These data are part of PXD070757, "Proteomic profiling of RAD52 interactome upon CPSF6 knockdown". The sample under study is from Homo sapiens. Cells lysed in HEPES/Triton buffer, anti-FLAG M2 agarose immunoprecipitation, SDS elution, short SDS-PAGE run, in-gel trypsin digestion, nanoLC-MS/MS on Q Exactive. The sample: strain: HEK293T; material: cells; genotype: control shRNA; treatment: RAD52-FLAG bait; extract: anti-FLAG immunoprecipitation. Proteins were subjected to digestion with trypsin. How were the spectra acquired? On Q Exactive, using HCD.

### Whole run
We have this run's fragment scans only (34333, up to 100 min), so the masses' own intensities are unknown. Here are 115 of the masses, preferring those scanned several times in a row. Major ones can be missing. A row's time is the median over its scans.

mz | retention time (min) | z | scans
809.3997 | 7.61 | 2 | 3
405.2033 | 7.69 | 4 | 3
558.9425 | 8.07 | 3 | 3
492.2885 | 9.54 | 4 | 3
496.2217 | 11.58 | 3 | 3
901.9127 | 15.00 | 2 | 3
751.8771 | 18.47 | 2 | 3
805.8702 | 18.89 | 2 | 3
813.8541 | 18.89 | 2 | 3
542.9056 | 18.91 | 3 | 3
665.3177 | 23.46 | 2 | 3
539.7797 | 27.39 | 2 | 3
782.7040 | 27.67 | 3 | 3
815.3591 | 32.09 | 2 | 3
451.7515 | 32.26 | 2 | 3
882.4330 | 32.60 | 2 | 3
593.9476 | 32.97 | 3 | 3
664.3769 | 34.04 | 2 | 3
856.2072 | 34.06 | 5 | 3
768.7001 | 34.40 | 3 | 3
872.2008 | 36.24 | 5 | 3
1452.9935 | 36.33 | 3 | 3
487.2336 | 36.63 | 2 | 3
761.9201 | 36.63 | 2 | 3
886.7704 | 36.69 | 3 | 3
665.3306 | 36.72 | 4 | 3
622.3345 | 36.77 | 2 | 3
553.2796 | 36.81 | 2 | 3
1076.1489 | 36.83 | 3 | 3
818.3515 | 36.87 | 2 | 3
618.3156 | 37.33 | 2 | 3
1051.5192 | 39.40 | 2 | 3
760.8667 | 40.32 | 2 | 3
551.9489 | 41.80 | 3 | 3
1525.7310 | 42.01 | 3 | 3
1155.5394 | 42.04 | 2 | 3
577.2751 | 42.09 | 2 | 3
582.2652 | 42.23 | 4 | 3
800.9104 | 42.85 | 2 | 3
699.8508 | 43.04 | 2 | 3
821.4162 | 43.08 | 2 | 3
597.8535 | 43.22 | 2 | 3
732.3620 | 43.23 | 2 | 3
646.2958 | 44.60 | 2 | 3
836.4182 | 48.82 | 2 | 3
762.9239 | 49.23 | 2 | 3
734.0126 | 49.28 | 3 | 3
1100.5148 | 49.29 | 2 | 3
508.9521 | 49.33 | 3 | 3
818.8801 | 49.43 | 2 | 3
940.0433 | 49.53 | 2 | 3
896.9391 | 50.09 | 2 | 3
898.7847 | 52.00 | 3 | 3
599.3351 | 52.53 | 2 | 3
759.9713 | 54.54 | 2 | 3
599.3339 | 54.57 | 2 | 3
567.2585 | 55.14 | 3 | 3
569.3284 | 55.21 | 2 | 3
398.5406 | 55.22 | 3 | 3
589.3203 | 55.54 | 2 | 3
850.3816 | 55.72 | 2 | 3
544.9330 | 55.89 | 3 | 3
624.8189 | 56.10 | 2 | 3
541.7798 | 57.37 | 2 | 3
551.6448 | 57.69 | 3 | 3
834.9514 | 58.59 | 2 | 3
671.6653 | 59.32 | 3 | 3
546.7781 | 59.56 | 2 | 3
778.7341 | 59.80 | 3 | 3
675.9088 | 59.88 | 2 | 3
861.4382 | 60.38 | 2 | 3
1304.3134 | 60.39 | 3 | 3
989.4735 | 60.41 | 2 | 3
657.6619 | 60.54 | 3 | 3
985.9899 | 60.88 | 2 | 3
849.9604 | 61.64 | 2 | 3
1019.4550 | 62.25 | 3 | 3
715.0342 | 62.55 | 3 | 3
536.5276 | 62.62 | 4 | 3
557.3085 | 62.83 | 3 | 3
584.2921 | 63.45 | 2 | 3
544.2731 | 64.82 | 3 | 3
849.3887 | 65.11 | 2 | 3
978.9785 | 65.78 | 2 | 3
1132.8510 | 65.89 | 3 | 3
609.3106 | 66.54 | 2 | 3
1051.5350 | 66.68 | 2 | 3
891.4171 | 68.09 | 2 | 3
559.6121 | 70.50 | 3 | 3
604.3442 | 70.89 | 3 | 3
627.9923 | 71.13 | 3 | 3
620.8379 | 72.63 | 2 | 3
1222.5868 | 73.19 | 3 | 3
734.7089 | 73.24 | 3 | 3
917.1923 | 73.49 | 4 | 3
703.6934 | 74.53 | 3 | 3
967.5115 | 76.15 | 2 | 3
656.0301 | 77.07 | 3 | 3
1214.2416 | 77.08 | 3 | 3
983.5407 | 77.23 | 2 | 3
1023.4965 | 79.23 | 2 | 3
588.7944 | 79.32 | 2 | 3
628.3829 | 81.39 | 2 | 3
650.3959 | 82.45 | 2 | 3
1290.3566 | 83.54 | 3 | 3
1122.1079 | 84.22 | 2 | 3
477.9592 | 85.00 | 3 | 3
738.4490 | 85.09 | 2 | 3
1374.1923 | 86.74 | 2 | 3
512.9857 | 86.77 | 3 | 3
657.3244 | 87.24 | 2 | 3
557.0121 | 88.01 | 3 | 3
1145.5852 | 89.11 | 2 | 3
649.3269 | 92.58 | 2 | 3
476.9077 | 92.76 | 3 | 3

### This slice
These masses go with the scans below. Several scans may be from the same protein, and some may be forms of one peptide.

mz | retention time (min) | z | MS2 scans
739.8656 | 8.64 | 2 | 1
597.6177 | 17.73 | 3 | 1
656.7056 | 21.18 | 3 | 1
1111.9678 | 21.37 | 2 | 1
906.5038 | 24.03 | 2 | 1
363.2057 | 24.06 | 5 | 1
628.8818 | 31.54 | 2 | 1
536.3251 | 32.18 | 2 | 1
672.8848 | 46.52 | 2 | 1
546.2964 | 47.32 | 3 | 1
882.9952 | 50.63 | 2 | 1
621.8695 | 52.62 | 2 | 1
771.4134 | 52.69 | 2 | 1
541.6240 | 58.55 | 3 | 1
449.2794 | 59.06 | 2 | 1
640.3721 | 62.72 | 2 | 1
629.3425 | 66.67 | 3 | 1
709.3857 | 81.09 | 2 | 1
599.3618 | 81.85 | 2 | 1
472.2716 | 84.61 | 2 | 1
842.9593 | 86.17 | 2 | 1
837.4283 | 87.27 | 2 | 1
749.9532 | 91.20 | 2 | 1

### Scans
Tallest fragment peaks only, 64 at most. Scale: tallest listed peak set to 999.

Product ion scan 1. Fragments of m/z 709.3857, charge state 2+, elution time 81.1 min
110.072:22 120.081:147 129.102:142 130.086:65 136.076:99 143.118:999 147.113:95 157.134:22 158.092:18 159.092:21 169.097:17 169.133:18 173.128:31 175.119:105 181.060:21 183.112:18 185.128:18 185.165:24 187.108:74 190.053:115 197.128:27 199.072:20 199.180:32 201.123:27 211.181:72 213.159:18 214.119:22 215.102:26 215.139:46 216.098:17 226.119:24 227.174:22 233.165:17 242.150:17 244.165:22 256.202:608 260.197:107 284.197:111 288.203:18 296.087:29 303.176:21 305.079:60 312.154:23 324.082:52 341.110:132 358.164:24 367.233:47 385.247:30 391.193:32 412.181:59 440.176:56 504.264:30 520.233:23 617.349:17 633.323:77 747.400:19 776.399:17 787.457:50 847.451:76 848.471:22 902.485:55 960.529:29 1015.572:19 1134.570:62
Interpreted peaks:
147.113 y1
260.197 y2
504.264 y4
617.349 y5
787.457 y7
902.485 y8
1134.570 y10
284.197 b2
385.247 b3
129.102 y1-H2O
130.086 y1-NH3
367.233 b3-H2O
143.118 a1
256.202 a2
197.128 internal-LT-H2O
199.180 internal-LI-CO
215.139 internal-LT
227.174 internal-LI
358.164 internal-IED
Rank 1: (+57.02)-ILTMDGLIEDIK
Reliability: moderate
Protein: Small ribosomal subunit protein bS21m (MRPS21, P82921), if the peptide is right

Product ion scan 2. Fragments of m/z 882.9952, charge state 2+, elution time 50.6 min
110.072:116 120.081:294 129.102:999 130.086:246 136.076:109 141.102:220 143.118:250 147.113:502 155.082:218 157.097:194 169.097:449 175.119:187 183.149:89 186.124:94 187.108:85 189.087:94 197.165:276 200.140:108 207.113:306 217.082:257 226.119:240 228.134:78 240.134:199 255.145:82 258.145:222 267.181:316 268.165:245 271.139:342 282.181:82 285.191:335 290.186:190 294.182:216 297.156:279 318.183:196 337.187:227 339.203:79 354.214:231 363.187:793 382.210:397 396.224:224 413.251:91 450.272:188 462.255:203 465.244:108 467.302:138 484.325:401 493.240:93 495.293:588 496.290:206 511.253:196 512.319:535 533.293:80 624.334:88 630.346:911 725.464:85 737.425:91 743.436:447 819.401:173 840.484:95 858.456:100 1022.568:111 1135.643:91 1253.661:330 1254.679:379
Interpreted peaks:
147.113 y1
363.187 y3
462.255 y4
533.293 y5
630.346 y6
743.436 y7
858.456 y8
1253.661 y13
186.124 b2
285.191 b3
512.319 b5
737.425 b8
1022.568 b11
1135.643 b12
129.102 y1-H2O
130.086 y1-NH3
258.145 y2-H2O
169.097 b2-NH3
267.181 b3-H2O
268.165 b3-NH3
382.210 b4-NH3
495.293 b5-NH3
396.224 b9-NH3++
484.325 a5
155.082 internal-PG
157.097 internal-GV
187.108 internal-VS
189.087 internal-SE-CO
200.140 internal-NL-CO
217.082 internal-SE
226.119 internal-PGA
228.134 internal-NL
271.139 internal-GVN
282.181 internal-LPA
297.156 internal-PGAA
339.203 internal-LPGA
511.253 internal-PGAAVD
Rank 1: KGVNLPGAAVDLPAVSEK
Reliability: very strong
Protein: Pyruvate kinase PKM (PKM, P14618)

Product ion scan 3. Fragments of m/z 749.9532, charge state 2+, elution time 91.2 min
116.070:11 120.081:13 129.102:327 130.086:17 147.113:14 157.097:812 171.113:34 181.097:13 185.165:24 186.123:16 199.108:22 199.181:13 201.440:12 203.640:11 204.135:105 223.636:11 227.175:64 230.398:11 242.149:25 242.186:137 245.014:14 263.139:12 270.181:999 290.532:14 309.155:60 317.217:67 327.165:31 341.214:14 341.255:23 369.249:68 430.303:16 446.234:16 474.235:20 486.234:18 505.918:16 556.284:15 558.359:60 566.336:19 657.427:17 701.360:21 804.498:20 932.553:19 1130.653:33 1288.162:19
Interpreted peaks:
147.113 y1
204.135 y2
317.217 y3
430.303 y4
558.359 y6
657.427 y7
804.498 y8
932.553 y9
1130.653 y11
157.097 b1
270.181 b2
369.249 b3
130.086 y1-NH3
186.123 y2-H2O
129.102 a1
242.186 a2
341.255 a3
171.113 internal-IG
181.097 internal-PT-H2O
199.108 internal-PT
199.181 internal-II-CO
227.175 internal-II
242.149 internal-GAI
309.155 internal-PTQ-H2O
327.165 internal-PTQ
474.235 internal-PTQF
120.081 immonium F
Rank 1: (+43.01)-LLVPTQFVGAIIGK
Reliability: strong
Protein: Insulin-like growth factor 2 mRNA-binding protein 3 (IGF2BP3, O00425) (or a close relative)

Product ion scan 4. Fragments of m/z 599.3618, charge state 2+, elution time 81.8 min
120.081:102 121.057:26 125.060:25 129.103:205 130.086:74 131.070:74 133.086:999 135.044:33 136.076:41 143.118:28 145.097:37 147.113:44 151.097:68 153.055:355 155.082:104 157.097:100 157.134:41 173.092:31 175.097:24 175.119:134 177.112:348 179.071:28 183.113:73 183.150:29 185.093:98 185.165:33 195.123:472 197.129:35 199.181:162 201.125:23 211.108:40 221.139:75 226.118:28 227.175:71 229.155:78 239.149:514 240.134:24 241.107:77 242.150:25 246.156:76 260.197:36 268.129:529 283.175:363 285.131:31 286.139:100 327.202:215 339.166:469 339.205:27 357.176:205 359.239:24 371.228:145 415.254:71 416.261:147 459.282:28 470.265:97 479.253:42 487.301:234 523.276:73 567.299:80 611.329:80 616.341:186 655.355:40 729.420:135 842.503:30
Interpreted peaks:
175.119 y1
246.156 y2
359.239 y3
173.092 b2
357.176 b4
470.265 b5
155.082 b2-H2O
339.166 b4-H2O
145.097 a2
242.150 a3
Rank 1: ATPSLRGRLAR
Reliability: moderate
Protein: Small ribosomal subunit protein mS37 (CHCHD1, Q96BP2), if the peptide is right

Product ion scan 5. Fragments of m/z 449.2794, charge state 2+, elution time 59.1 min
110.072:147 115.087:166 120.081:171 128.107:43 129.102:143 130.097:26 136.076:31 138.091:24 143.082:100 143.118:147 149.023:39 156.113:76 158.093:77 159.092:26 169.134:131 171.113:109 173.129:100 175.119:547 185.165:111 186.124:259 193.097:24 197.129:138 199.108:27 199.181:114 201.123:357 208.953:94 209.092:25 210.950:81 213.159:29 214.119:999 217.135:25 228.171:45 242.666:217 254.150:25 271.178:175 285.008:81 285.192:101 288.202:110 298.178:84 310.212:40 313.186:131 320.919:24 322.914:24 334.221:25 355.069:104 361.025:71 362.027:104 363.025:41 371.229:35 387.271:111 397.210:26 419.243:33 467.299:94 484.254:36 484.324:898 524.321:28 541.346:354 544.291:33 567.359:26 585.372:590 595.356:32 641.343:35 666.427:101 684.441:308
Interpreted peaks:
175.119 y1
288.202 y2
387.271 y3
484.324 y4
242.666 y4++
684.441 y6
214.119 b2
158.093 y1-NH3
271.178 y2-NH3
467.299 y4-NH3
666.427 y6-H2O
397.210 b4-NH3
186.124 a2
169.134 internal-PV-CO
173.129 internal-LS-CO
185.165 internal-VI-CO
197.129 internal-PV
201.123 internal-LS
213.159 internal-VI
298.178 internal-LSP
310.212 internal-PVI
Rank 1: VNLSPVIR
Reliability: very strong
Protein: Coiled-coil domain-containing protein 71 (CCDC71, Q8IV32)

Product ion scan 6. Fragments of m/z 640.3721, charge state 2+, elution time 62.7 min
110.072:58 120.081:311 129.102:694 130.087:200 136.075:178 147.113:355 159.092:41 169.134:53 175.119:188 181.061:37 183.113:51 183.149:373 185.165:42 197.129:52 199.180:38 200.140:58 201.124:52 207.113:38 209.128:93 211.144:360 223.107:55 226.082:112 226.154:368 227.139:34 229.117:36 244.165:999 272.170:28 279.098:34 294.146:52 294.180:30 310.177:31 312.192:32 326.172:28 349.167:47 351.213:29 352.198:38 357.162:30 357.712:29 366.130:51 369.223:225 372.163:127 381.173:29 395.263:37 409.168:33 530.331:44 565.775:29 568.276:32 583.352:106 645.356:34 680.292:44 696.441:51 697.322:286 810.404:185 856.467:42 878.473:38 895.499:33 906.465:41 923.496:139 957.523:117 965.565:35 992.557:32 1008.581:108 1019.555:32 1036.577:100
Interpreted peaks:
147.113 y1
244.165 y2
372.163 b3
568.276 b5
697.322 b6
349.167 b6++
810.404 b7
923.496 b8
1036.577 b9
129.102 y1-H2O
130.087 y1-NH3
226.154 y2-H2O
227.139 y2-NH3
680.292 b6-NH3
906.465 b8-NH3
1019.555 b9-NH3
895.499 a8
1008.581 a9
326.172 internal-PVE
Rank 1: (+43.01)-GRDPVEILIPK
Reliability: weak
Protein: 7SK snRNA methylphosphate capping enzyme (MEPCE, Q7L2J0), if the peptide is right

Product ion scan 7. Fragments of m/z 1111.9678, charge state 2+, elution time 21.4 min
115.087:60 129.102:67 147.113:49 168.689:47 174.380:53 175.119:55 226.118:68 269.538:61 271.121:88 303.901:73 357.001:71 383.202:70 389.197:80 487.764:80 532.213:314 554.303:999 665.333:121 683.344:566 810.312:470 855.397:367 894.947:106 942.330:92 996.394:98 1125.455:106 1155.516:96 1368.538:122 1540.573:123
Interpreted peaks:
175.119 y1
554.303 y5
683.344 y6
855.397 y8
532.213 b4
810.312 b6
996.394 b8
1125.455 b9
1368.538 b11
1540.573 b13
383.202 y3-NH3
665.333 y6-H2O
271.121 b2-NH3
389.197 a3
226.118 internal-PQ
Rank 1: MREDYDSVEQDGDEPGPQR
Reliability: strong
Protein: RNA-binding protein 8A (RBM8A, Q9Y5S9)

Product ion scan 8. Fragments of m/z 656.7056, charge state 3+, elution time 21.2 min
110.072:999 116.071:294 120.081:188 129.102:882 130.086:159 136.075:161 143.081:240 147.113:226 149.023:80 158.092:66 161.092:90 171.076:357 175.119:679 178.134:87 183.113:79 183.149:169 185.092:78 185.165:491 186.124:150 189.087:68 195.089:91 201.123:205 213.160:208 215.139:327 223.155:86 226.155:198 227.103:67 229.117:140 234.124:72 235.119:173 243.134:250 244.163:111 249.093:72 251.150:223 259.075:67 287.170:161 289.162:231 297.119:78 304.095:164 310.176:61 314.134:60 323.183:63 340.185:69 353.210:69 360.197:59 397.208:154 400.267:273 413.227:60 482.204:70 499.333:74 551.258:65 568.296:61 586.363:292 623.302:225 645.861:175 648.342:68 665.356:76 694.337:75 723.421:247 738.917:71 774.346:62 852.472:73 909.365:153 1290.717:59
Interpreted peaks:
175.119 y1
400.267 y3
499.333 y4
586.363 y5
723.421 y6
852.472 y7
1290.717 y11
645.861 y11++
243.134 b2
158.092 y1-NH3
353.210 y6-H2O++
215.139 a2
323.183 internal-HGK
340.185 internal-PIE
568.296 internal-PIEVE
110.072 immonium H
Rank 1: IELHGKPIEVEHSVPKR
Reliability: very strong
Protein: Insulin-like growth factor 2 mRNA-binding protein 3 (IGF2BP3, O00425)

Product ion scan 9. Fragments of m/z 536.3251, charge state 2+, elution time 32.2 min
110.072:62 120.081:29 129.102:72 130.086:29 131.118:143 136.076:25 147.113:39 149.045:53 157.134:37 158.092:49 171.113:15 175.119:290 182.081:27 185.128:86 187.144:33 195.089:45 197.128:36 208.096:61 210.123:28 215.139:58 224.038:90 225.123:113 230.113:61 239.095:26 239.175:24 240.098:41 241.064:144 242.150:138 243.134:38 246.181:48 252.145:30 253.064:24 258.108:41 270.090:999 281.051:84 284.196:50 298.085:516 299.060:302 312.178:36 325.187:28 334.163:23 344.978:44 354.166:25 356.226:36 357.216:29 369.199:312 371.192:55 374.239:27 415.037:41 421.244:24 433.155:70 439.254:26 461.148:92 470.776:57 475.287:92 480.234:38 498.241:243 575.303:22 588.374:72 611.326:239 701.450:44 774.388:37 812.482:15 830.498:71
Interpreted peaks:
147.113 y1
246.181 y2
374.239 y3
475.287 y4
588.374 y5
701.450 y6
830.498 y7
242.150 b2
371.192 b3
129.102 y1-H2O
130.086 y1-NH3
357.216 y3-NH3
812.482 y7-H2O
470.776 y8-H2O++
225.123 b2-NH3
354.166 b3-NH3
Rank 1: IQEILTQVK
Reliability: strong
Protein: Insulin-like growth factor 2 mRNA-binding protein 3 (IGF2BP3, O00425)

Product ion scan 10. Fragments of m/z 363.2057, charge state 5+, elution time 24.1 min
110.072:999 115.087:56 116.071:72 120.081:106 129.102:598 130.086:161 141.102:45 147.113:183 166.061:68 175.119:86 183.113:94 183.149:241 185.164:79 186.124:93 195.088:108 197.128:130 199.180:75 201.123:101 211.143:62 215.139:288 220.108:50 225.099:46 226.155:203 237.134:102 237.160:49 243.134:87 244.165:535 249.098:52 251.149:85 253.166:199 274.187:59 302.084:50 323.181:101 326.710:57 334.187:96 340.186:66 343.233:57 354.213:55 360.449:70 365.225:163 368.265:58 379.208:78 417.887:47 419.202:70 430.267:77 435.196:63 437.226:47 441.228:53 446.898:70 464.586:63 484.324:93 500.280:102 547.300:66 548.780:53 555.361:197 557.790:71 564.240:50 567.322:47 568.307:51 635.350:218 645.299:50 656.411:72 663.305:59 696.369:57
Relative to scan 8, the neutral mass is about 156.10 Da lighter. The peaks in common include that scan's b2. Moved by the same mass: scan 8's y3 to 244.165 (y2 here), y4 to 343.233 (y3 here), y5 to 430.267 (y4 here), y6 to 567.322 (y5 here), y7 to 696.369 (y6 here).
Interpreted peaks:
147.113 y1
244.165 y2
343.233 y3
430.267 y4
567.322 y5
696.369 y6
243.134 b2
129.102 y1-H2O
130.086 y1-NH3
226.155 y2-H2O
500.280 b9-H2O++
215.139 a2
323.181 internal-HGK
340.186 internal-PIE
110.072 immonium H
Rank 1: IELHGKPIEVEHSVPK
Reliability: strong
Protein: Insulin-like growth factor 2 mRNA-binding protein 3 (IGF2BP3, O00425)

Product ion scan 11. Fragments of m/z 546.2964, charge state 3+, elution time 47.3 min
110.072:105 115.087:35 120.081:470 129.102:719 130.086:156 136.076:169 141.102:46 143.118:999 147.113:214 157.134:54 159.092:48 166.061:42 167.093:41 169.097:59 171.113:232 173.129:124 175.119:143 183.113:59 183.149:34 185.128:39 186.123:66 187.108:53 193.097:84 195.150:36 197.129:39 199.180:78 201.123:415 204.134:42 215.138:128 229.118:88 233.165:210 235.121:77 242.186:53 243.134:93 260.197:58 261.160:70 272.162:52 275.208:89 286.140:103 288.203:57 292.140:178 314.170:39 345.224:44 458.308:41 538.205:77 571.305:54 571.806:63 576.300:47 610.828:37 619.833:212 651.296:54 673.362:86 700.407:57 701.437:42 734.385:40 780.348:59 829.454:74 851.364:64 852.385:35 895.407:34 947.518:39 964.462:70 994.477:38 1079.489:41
Interpreted peaks:
147.113 y1
275.208 y2
947.518 y8
571.305 y9++
619.833 y10++
171.113 b2
286.140 b3
129.102 y1-H2O
130.086 y1-NH3
610.828 y10-H2O++
143.118 a2
314.170 internal-IEA
538.205 internal-PH(+57.02)MD
651.296 internal-PH(+57.02)MDI
110.072 immonium H
571.806 y9++ M+1
Rank 1: AVDIPH(+57.02)MDIEALKK
Reliability: very weak
Protein: Large ribosomal subunit protein uL1 (RPL10A, P62906), if the peptide is right

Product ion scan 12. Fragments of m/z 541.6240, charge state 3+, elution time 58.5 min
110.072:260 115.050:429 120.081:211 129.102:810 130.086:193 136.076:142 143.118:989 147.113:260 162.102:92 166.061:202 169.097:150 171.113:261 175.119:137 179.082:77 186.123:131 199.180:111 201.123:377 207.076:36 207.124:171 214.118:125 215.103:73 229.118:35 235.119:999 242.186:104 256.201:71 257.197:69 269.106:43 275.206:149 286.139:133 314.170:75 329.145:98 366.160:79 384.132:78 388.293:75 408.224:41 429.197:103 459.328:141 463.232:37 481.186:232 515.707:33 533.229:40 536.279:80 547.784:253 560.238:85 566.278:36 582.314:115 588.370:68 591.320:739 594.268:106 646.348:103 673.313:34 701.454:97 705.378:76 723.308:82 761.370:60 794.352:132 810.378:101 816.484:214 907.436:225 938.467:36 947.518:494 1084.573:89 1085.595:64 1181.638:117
Interpreted peaks:
147.113 y1
275.206 y2
388.293 y3
459.328 y4
588.370 y5
701.454 y6
816.484 y7
947.518 y8
1084.573 y9
1181.638 y10
591.320 y10++
705.378 y12++
115.050 b1
214.118 b2
329.145 b3
129.102 y1-H2O
130.086 y1-NH3
257.197 y2-H2O
582.314 y10-H2O++
186.123 a2
314.170 internal-IEA
366.160 internal-PHM
384.132 internal-HMD
429.197 internal-DIEA
463.232 internal-DIPH
481.186 internal-PHMD
594.268 internal-PHMDI
723.308 internal-PHMDIE
110.072 immonium H
Rank 1: (+43.01)-AVDIPHMDIEALKK
Reliability: moderate
Protein: Large ribosomal subunit protein uL1 (RPL10A, P62906), if the peptide is right

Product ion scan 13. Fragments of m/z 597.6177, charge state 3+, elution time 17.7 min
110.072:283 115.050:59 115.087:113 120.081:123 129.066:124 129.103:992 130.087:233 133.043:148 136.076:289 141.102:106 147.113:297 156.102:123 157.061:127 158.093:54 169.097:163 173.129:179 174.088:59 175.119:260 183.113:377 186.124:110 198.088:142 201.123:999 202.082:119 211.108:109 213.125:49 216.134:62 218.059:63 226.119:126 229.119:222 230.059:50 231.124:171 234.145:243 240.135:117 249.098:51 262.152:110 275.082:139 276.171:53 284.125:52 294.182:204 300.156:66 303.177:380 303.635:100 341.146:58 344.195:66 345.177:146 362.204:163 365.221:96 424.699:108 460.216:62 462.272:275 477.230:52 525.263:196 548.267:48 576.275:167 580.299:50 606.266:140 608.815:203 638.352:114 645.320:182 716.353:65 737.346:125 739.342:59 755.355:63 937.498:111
Interpreted peaks:
147.113 y1
294.182 y2
365.221 y3
183.113 y3++
462.272 y4
608.815 y13++
202.082 b2
129.103 y1-H2O
130.087 y1-NH3
276.171 y2-H2O
174.088 a2
110.072 immonium H
120.081 immonium F
133.043 immonium C(cam)
Rank 1: NSC(+57.02)NVGGGGGGFKHPAFK
Reliability: strong
Protein: 7SK snRNA methylphosphate capping enzyme (MEPCE, Q7L2J0)

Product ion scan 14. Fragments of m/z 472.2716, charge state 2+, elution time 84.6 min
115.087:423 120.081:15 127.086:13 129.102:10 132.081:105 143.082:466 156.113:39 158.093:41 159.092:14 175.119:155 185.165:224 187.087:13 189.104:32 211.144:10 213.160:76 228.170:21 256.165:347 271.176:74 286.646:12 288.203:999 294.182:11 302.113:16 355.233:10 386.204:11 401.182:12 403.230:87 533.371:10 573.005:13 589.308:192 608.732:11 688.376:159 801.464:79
Interpreted peaks:
175.119 y1
288.203 y2
403.230 y3
589.308 y4
688.376 y5
801.464 y6
143.082 b1
256.165 b2
355.233 b3
158.093 y1-NH3
271.176 y2-NH3
386.204 y3-NH3
286.646 y4-NH3++
115.087 a1
228.170 a2
185.165 internal-LV-CO
213.160 internal-LV
302.113 internal-WD
401.182 internal-VWD
159.092 immonium W
Rank 1: (+43.01)-VLVWDLR
Reliability: strong
Protein: Mitotic checkpoint protein BUB3 (BUB3, O43684)

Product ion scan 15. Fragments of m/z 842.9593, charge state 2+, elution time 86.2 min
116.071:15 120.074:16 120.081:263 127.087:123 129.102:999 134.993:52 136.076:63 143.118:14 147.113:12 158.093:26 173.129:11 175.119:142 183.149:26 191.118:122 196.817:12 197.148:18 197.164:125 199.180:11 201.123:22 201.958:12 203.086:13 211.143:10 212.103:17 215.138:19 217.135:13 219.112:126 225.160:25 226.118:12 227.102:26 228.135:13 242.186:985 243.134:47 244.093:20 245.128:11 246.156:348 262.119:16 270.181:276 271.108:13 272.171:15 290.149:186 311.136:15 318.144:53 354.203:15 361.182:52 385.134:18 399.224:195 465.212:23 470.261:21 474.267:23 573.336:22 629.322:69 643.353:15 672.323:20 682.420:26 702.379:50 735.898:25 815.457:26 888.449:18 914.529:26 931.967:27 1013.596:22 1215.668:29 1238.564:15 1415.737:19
Interpreted peaks:
175.119 y1
246.156 y2
361.182 y3
474.267 y4
573.336 y5
702.379 y6
815.457 y7
914.529 y8
1013.596 y9
1215.668 y11
1415.737 y13
270.181 b2
399.224 b3
470.261 b4
672.323 b6
158.093 y1-NH3
129.102 a1
242.186 a2
215.138 internal-IE-CO
243.134 internal-IE
Rank 1: (+57.02)-VIEASDVVLEVLDAR
Reliability: moderate
Protein: Guanine nucleotide-binding protein-like 3 (GNL3, Q9BVP2), if the peptide is right

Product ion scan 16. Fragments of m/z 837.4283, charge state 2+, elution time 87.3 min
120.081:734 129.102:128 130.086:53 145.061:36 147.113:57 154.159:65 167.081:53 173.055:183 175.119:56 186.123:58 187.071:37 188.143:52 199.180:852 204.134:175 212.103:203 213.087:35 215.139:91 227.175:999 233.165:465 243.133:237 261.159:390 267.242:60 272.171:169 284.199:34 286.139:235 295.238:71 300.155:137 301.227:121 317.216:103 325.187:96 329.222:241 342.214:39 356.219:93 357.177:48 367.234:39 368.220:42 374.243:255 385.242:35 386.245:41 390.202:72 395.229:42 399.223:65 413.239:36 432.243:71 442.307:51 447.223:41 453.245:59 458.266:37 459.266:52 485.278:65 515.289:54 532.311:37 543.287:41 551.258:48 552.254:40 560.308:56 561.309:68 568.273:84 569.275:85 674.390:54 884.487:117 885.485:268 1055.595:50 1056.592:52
Interpreted peaks: none
Rank 1: no peptide assigned

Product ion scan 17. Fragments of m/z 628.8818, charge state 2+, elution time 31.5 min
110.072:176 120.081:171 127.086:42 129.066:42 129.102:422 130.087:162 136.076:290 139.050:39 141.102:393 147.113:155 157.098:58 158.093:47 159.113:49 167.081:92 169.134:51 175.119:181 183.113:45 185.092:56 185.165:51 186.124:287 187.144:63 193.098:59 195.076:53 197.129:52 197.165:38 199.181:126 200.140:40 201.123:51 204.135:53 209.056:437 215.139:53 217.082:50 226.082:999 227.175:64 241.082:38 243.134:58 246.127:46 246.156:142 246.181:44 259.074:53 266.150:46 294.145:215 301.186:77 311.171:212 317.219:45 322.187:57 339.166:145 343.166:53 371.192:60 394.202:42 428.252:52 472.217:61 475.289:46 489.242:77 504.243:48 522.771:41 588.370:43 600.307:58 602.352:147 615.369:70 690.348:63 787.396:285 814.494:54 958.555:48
Interpreted peaks:
147.113 y1
246.181 y2
475.289 y4
588.370 y5
958.555 y8
186.124 b1
129.102 y1-H2O
130.087 y1-NH3
Rank 1: (+57.02)-KIQEILTQVK
Reliability: very weak
Close rivals: K(+57.02)IQEILTQVK - very weak
Too few site-determining ions to place the modification firmly.
Protein: Insulin-like growth factor 2 mRNA-binding protein 3 (IGF2BP3, O00425), if the peptide is right

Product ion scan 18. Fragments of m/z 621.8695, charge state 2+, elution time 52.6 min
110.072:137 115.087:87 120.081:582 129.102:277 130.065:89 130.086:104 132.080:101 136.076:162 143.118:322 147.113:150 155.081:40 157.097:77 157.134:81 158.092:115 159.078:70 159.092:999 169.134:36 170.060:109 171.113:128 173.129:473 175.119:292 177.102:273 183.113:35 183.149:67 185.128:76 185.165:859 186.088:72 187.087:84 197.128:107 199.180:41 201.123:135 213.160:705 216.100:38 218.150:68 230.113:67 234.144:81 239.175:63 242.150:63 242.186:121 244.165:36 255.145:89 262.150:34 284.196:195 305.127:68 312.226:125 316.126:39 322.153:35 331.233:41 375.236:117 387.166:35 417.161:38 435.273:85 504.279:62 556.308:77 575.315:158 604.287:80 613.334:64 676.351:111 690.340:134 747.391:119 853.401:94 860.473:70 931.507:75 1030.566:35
Interpreted peaks:
147.113 y1
218.150 y2
331.233 y3
676.351 y6
747.391 y7
860.473 y8
931.507 y9
1030.566 y10
213.160 b2
312.226 b3
129.102 y1-H2O
130.086 y1-NH3
201.123 y2-NH3
185.165 a2
284.196 internal-LVA
417.161 internal-ASEE
Rank 1: VLVALASEELAK
Reliability: very strong
Protein: Extended synaptotagmin-2 (ESYT2, A0FGR8)

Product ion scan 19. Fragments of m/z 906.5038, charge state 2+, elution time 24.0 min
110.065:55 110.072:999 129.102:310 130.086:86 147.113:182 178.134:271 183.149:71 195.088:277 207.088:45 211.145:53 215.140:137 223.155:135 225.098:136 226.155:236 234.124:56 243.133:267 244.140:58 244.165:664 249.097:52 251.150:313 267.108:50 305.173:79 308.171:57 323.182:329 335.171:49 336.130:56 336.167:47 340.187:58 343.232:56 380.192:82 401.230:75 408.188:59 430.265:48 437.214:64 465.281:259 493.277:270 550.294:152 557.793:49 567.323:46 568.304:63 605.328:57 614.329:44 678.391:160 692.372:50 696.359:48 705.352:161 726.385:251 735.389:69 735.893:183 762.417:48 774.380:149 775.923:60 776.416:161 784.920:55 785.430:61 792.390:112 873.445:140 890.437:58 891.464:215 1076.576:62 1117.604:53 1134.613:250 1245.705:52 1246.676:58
The same neutral mass as scan 10, at another charge and at about the same time. Shared peaks include scan 10's b2, y1, y2, y3, y4, y5 and y6.
Interpreted peaks:
147.113 y1
244.165 y2
343.232 y3
430.265 y4
567.323 y5
696.359 y6
1134.613 y10
243.133 b2
493.277 b4
550.294 b5
678.391 b6
735.389 b13++
784.920 b14++
129.102 y1-H2O
130.086 y1-NH3
226.155 y2-H2O
726.385 b13-H2O++
775.923 b14-H2O++
776.416 b14-NH3++
215.140 a2
465.281 a4
183.149 internal-PI-CO
195.088 internal-HG
207.088 internal-HS-H2O
211.145 internal-PI
223.155 internal-LH-CO
225.098 internal-HS
249.097 internal-EH-H2O
251.150 internal-LH
267.108 internal-EH
308.171 internal-LHG
323.182 internal-HGK
340.187 internal-PIE
380.192 internal-ELH
437.214 internal-ELHG
705.352 internal-PIEVEH
110.072 immonium H
Rank 1: IELHGKPIEVEHSVPK
Reliability: very strong
Protein: Insulin-like growth factor 2 mRNA-binding protein 3 (IGF2BP3, O00425)

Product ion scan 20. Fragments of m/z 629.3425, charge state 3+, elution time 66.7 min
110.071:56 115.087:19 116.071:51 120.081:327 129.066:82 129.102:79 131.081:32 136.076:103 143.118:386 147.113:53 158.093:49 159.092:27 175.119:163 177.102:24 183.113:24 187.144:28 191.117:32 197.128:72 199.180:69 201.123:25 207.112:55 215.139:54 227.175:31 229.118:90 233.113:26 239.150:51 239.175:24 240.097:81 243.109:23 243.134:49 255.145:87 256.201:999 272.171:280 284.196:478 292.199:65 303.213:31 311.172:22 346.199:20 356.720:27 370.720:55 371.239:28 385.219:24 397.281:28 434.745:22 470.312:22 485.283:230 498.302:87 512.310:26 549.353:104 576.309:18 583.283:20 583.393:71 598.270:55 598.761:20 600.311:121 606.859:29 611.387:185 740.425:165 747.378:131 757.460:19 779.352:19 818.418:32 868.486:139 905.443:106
Interpreted peaks:
175.119 y1
272.171 y2
371.239 y3
485.283 y4
600.311 y5
747.378 y6
818.418 y7
905.443 y8
385.219 b3
498.302 b4
611.387 b5
740.425 b6
370.720 b6++
868.486 b7
434.745 b7++
158.093 y1-NH3
255.145 y2-NH3
583.283 y5-NH3
239.150 b2-NH3
120.081 b2-NH3++
583.393 a5
311.172 internal-NVP
Rank 1: VRELLEQISAFDNVPR
Reliability: very strong
Protein: Cell growth-regulating nucleolar protein (LYAR, Q9NX58)

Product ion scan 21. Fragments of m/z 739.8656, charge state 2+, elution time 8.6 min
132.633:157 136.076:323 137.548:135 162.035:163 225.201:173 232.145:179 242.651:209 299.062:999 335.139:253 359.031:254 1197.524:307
Interpreted peaks:
335.139 b3
136.076 immonium Y
Rank 1: NGYQPHRPPGGGGGK
Reliability: weak
Protein: 7SK snRNA methylphosphate capping enzyme (MEPCE, Q7L2J0), if the peptide is right

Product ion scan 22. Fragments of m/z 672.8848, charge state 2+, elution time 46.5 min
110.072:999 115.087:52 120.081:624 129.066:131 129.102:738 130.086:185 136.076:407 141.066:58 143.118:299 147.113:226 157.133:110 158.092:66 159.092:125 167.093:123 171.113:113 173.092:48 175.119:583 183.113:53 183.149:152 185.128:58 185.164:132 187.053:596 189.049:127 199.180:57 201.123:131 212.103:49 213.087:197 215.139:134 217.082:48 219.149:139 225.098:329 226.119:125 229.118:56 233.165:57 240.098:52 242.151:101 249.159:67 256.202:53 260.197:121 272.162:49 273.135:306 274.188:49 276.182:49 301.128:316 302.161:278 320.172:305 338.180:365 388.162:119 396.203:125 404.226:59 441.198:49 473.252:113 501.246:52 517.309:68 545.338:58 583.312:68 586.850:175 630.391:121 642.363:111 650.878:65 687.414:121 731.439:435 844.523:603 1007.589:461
Interpreted peaks:
175.119 y1
404.226 y3
517.309 y4
630.391 y5
731.439 y6
844.523 y7
1007.589 y8
201.123 b2
338.180 b3
501.246 b4
158.092 y1-NH3
183.113 b2-H2O
320.172 b3-H2O
473.252 a4
388.162 internal-SHY
110.072 immonium H
136.076 immonium Y
Rank 1: LSHYLTLLTQR
Reliability: very strong
Protein: Activating signal cointegrator 1 complex subunit 3 (ASCC3, Q8N3C0)

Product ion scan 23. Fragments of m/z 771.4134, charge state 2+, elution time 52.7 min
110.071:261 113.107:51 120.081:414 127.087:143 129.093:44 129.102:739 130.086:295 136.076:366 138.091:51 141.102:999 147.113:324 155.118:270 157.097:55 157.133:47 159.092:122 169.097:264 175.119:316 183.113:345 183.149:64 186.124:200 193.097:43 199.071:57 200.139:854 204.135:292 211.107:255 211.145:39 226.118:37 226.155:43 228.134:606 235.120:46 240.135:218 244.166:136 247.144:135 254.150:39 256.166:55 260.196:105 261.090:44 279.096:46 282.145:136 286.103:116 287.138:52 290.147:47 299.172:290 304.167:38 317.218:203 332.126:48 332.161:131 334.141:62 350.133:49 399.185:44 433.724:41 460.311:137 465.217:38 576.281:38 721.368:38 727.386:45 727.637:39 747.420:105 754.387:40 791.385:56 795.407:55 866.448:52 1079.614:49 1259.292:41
Interpreted peaks:
147.113 y1
260.196 y2
460.311 y4
747.420 y7
795.407 b6
866.448 b7
433.724 b7++
129.102 y1-H2O
130.086 y1-NH3
332.161 b2-NH3
576.281 b10-H2O++
120.081 immonium F
136.076 immonium Y
Rank 1: K(+57.02)YDAFLASESLIK
Reliability: very weak
Close rivals: (+57.02)-KYDAFLASESLIK - very weak
Too few site-determining ions to place the modification firmly.
Protein: Large ribosomal subunit protein uL1 (RPL10A, P62906), if the peptide is right

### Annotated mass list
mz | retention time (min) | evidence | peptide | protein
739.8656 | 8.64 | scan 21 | NGYQPHRPPGGGGGK (uncertain) | MEPCE, if the peptide is right
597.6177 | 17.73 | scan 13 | NSC(+57.02)NVGGGGGGFKHPAFK | MEPCE
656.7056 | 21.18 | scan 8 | IELHGKPIEVEHSVPKR | IGF2BP3
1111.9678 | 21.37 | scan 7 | MREDYDSVEQDGDEPGPQR | RBM8A
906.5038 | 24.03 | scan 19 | IELHGKPIEVEHSVPK | IGF2BP3
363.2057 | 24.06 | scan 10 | IELHGKPIEVEHSVPK | IGF2BP3
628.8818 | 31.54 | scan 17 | (+57.02)-KIQEILTQVK (only a guess) | IGF2BP3, if the peptide is right
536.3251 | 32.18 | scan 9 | IQEILTQVK | IGF2BP3
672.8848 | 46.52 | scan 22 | LSHYLTLLTQR | ASCC3
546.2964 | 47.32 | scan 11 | AVDIPH(+57.02)MDIEALKK (only a guess) | RPL10A, if the peptide is right
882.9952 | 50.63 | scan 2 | KGVNLPGAAVDLPAVSEK | PKM
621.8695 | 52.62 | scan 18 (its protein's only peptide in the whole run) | VLVALASEELAK | ESYT2 (rests on one peptide)
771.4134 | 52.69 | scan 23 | K(+57.02)YDAFLASESLIK (only a guess) | RPL10A, if the peptide is right
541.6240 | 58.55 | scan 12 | (+43.01)-AVDIPHMDIEALKK (uncertain) | RPL10A, if the peptide is right
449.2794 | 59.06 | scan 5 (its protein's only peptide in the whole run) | VNLSPVIR | CCDC71 (rests on one peptide)
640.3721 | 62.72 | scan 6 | (+43.01)-GRDPVEILIPK (only a guess) | MEPCE, if the peptide is right
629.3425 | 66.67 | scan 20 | VRELLEQISAFDNVPR | LYAR
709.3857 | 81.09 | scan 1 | (+57.02)-ILTMDGLIEDIK (uncertain) | MRPS21, if the peptide is right
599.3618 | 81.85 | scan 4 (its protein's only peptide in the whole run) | ATPSLRGRLAR (uncertain) | CHCHD1, if the peptide is right (rests on one peptide)
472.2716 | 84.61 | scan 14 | (+43.01)-VLVWDLR | BUB3
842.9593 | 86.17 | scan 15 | (+57.02)-VIEASDVVLEVLDAR (uncertain) | GNL3, if the peptide is right
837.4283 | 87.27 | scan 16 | not assigned | -
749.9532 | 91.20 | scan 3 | (+43.01)-LLVPTQFVGAIIGK | IGF2BP3 (or a close relative)

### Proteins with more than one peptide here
- Scans 3, 8, 9, 10 and 19: 4 peptides of Insulin-like growth factor 2 mRNA-binding protein 3 (IGF2BP3, O00425). These scans cover residues 61-77, 200-213 and 553-561 of its 579 residues. 1 of the peptides could also come from a close relative. Scan 17 may belong here too.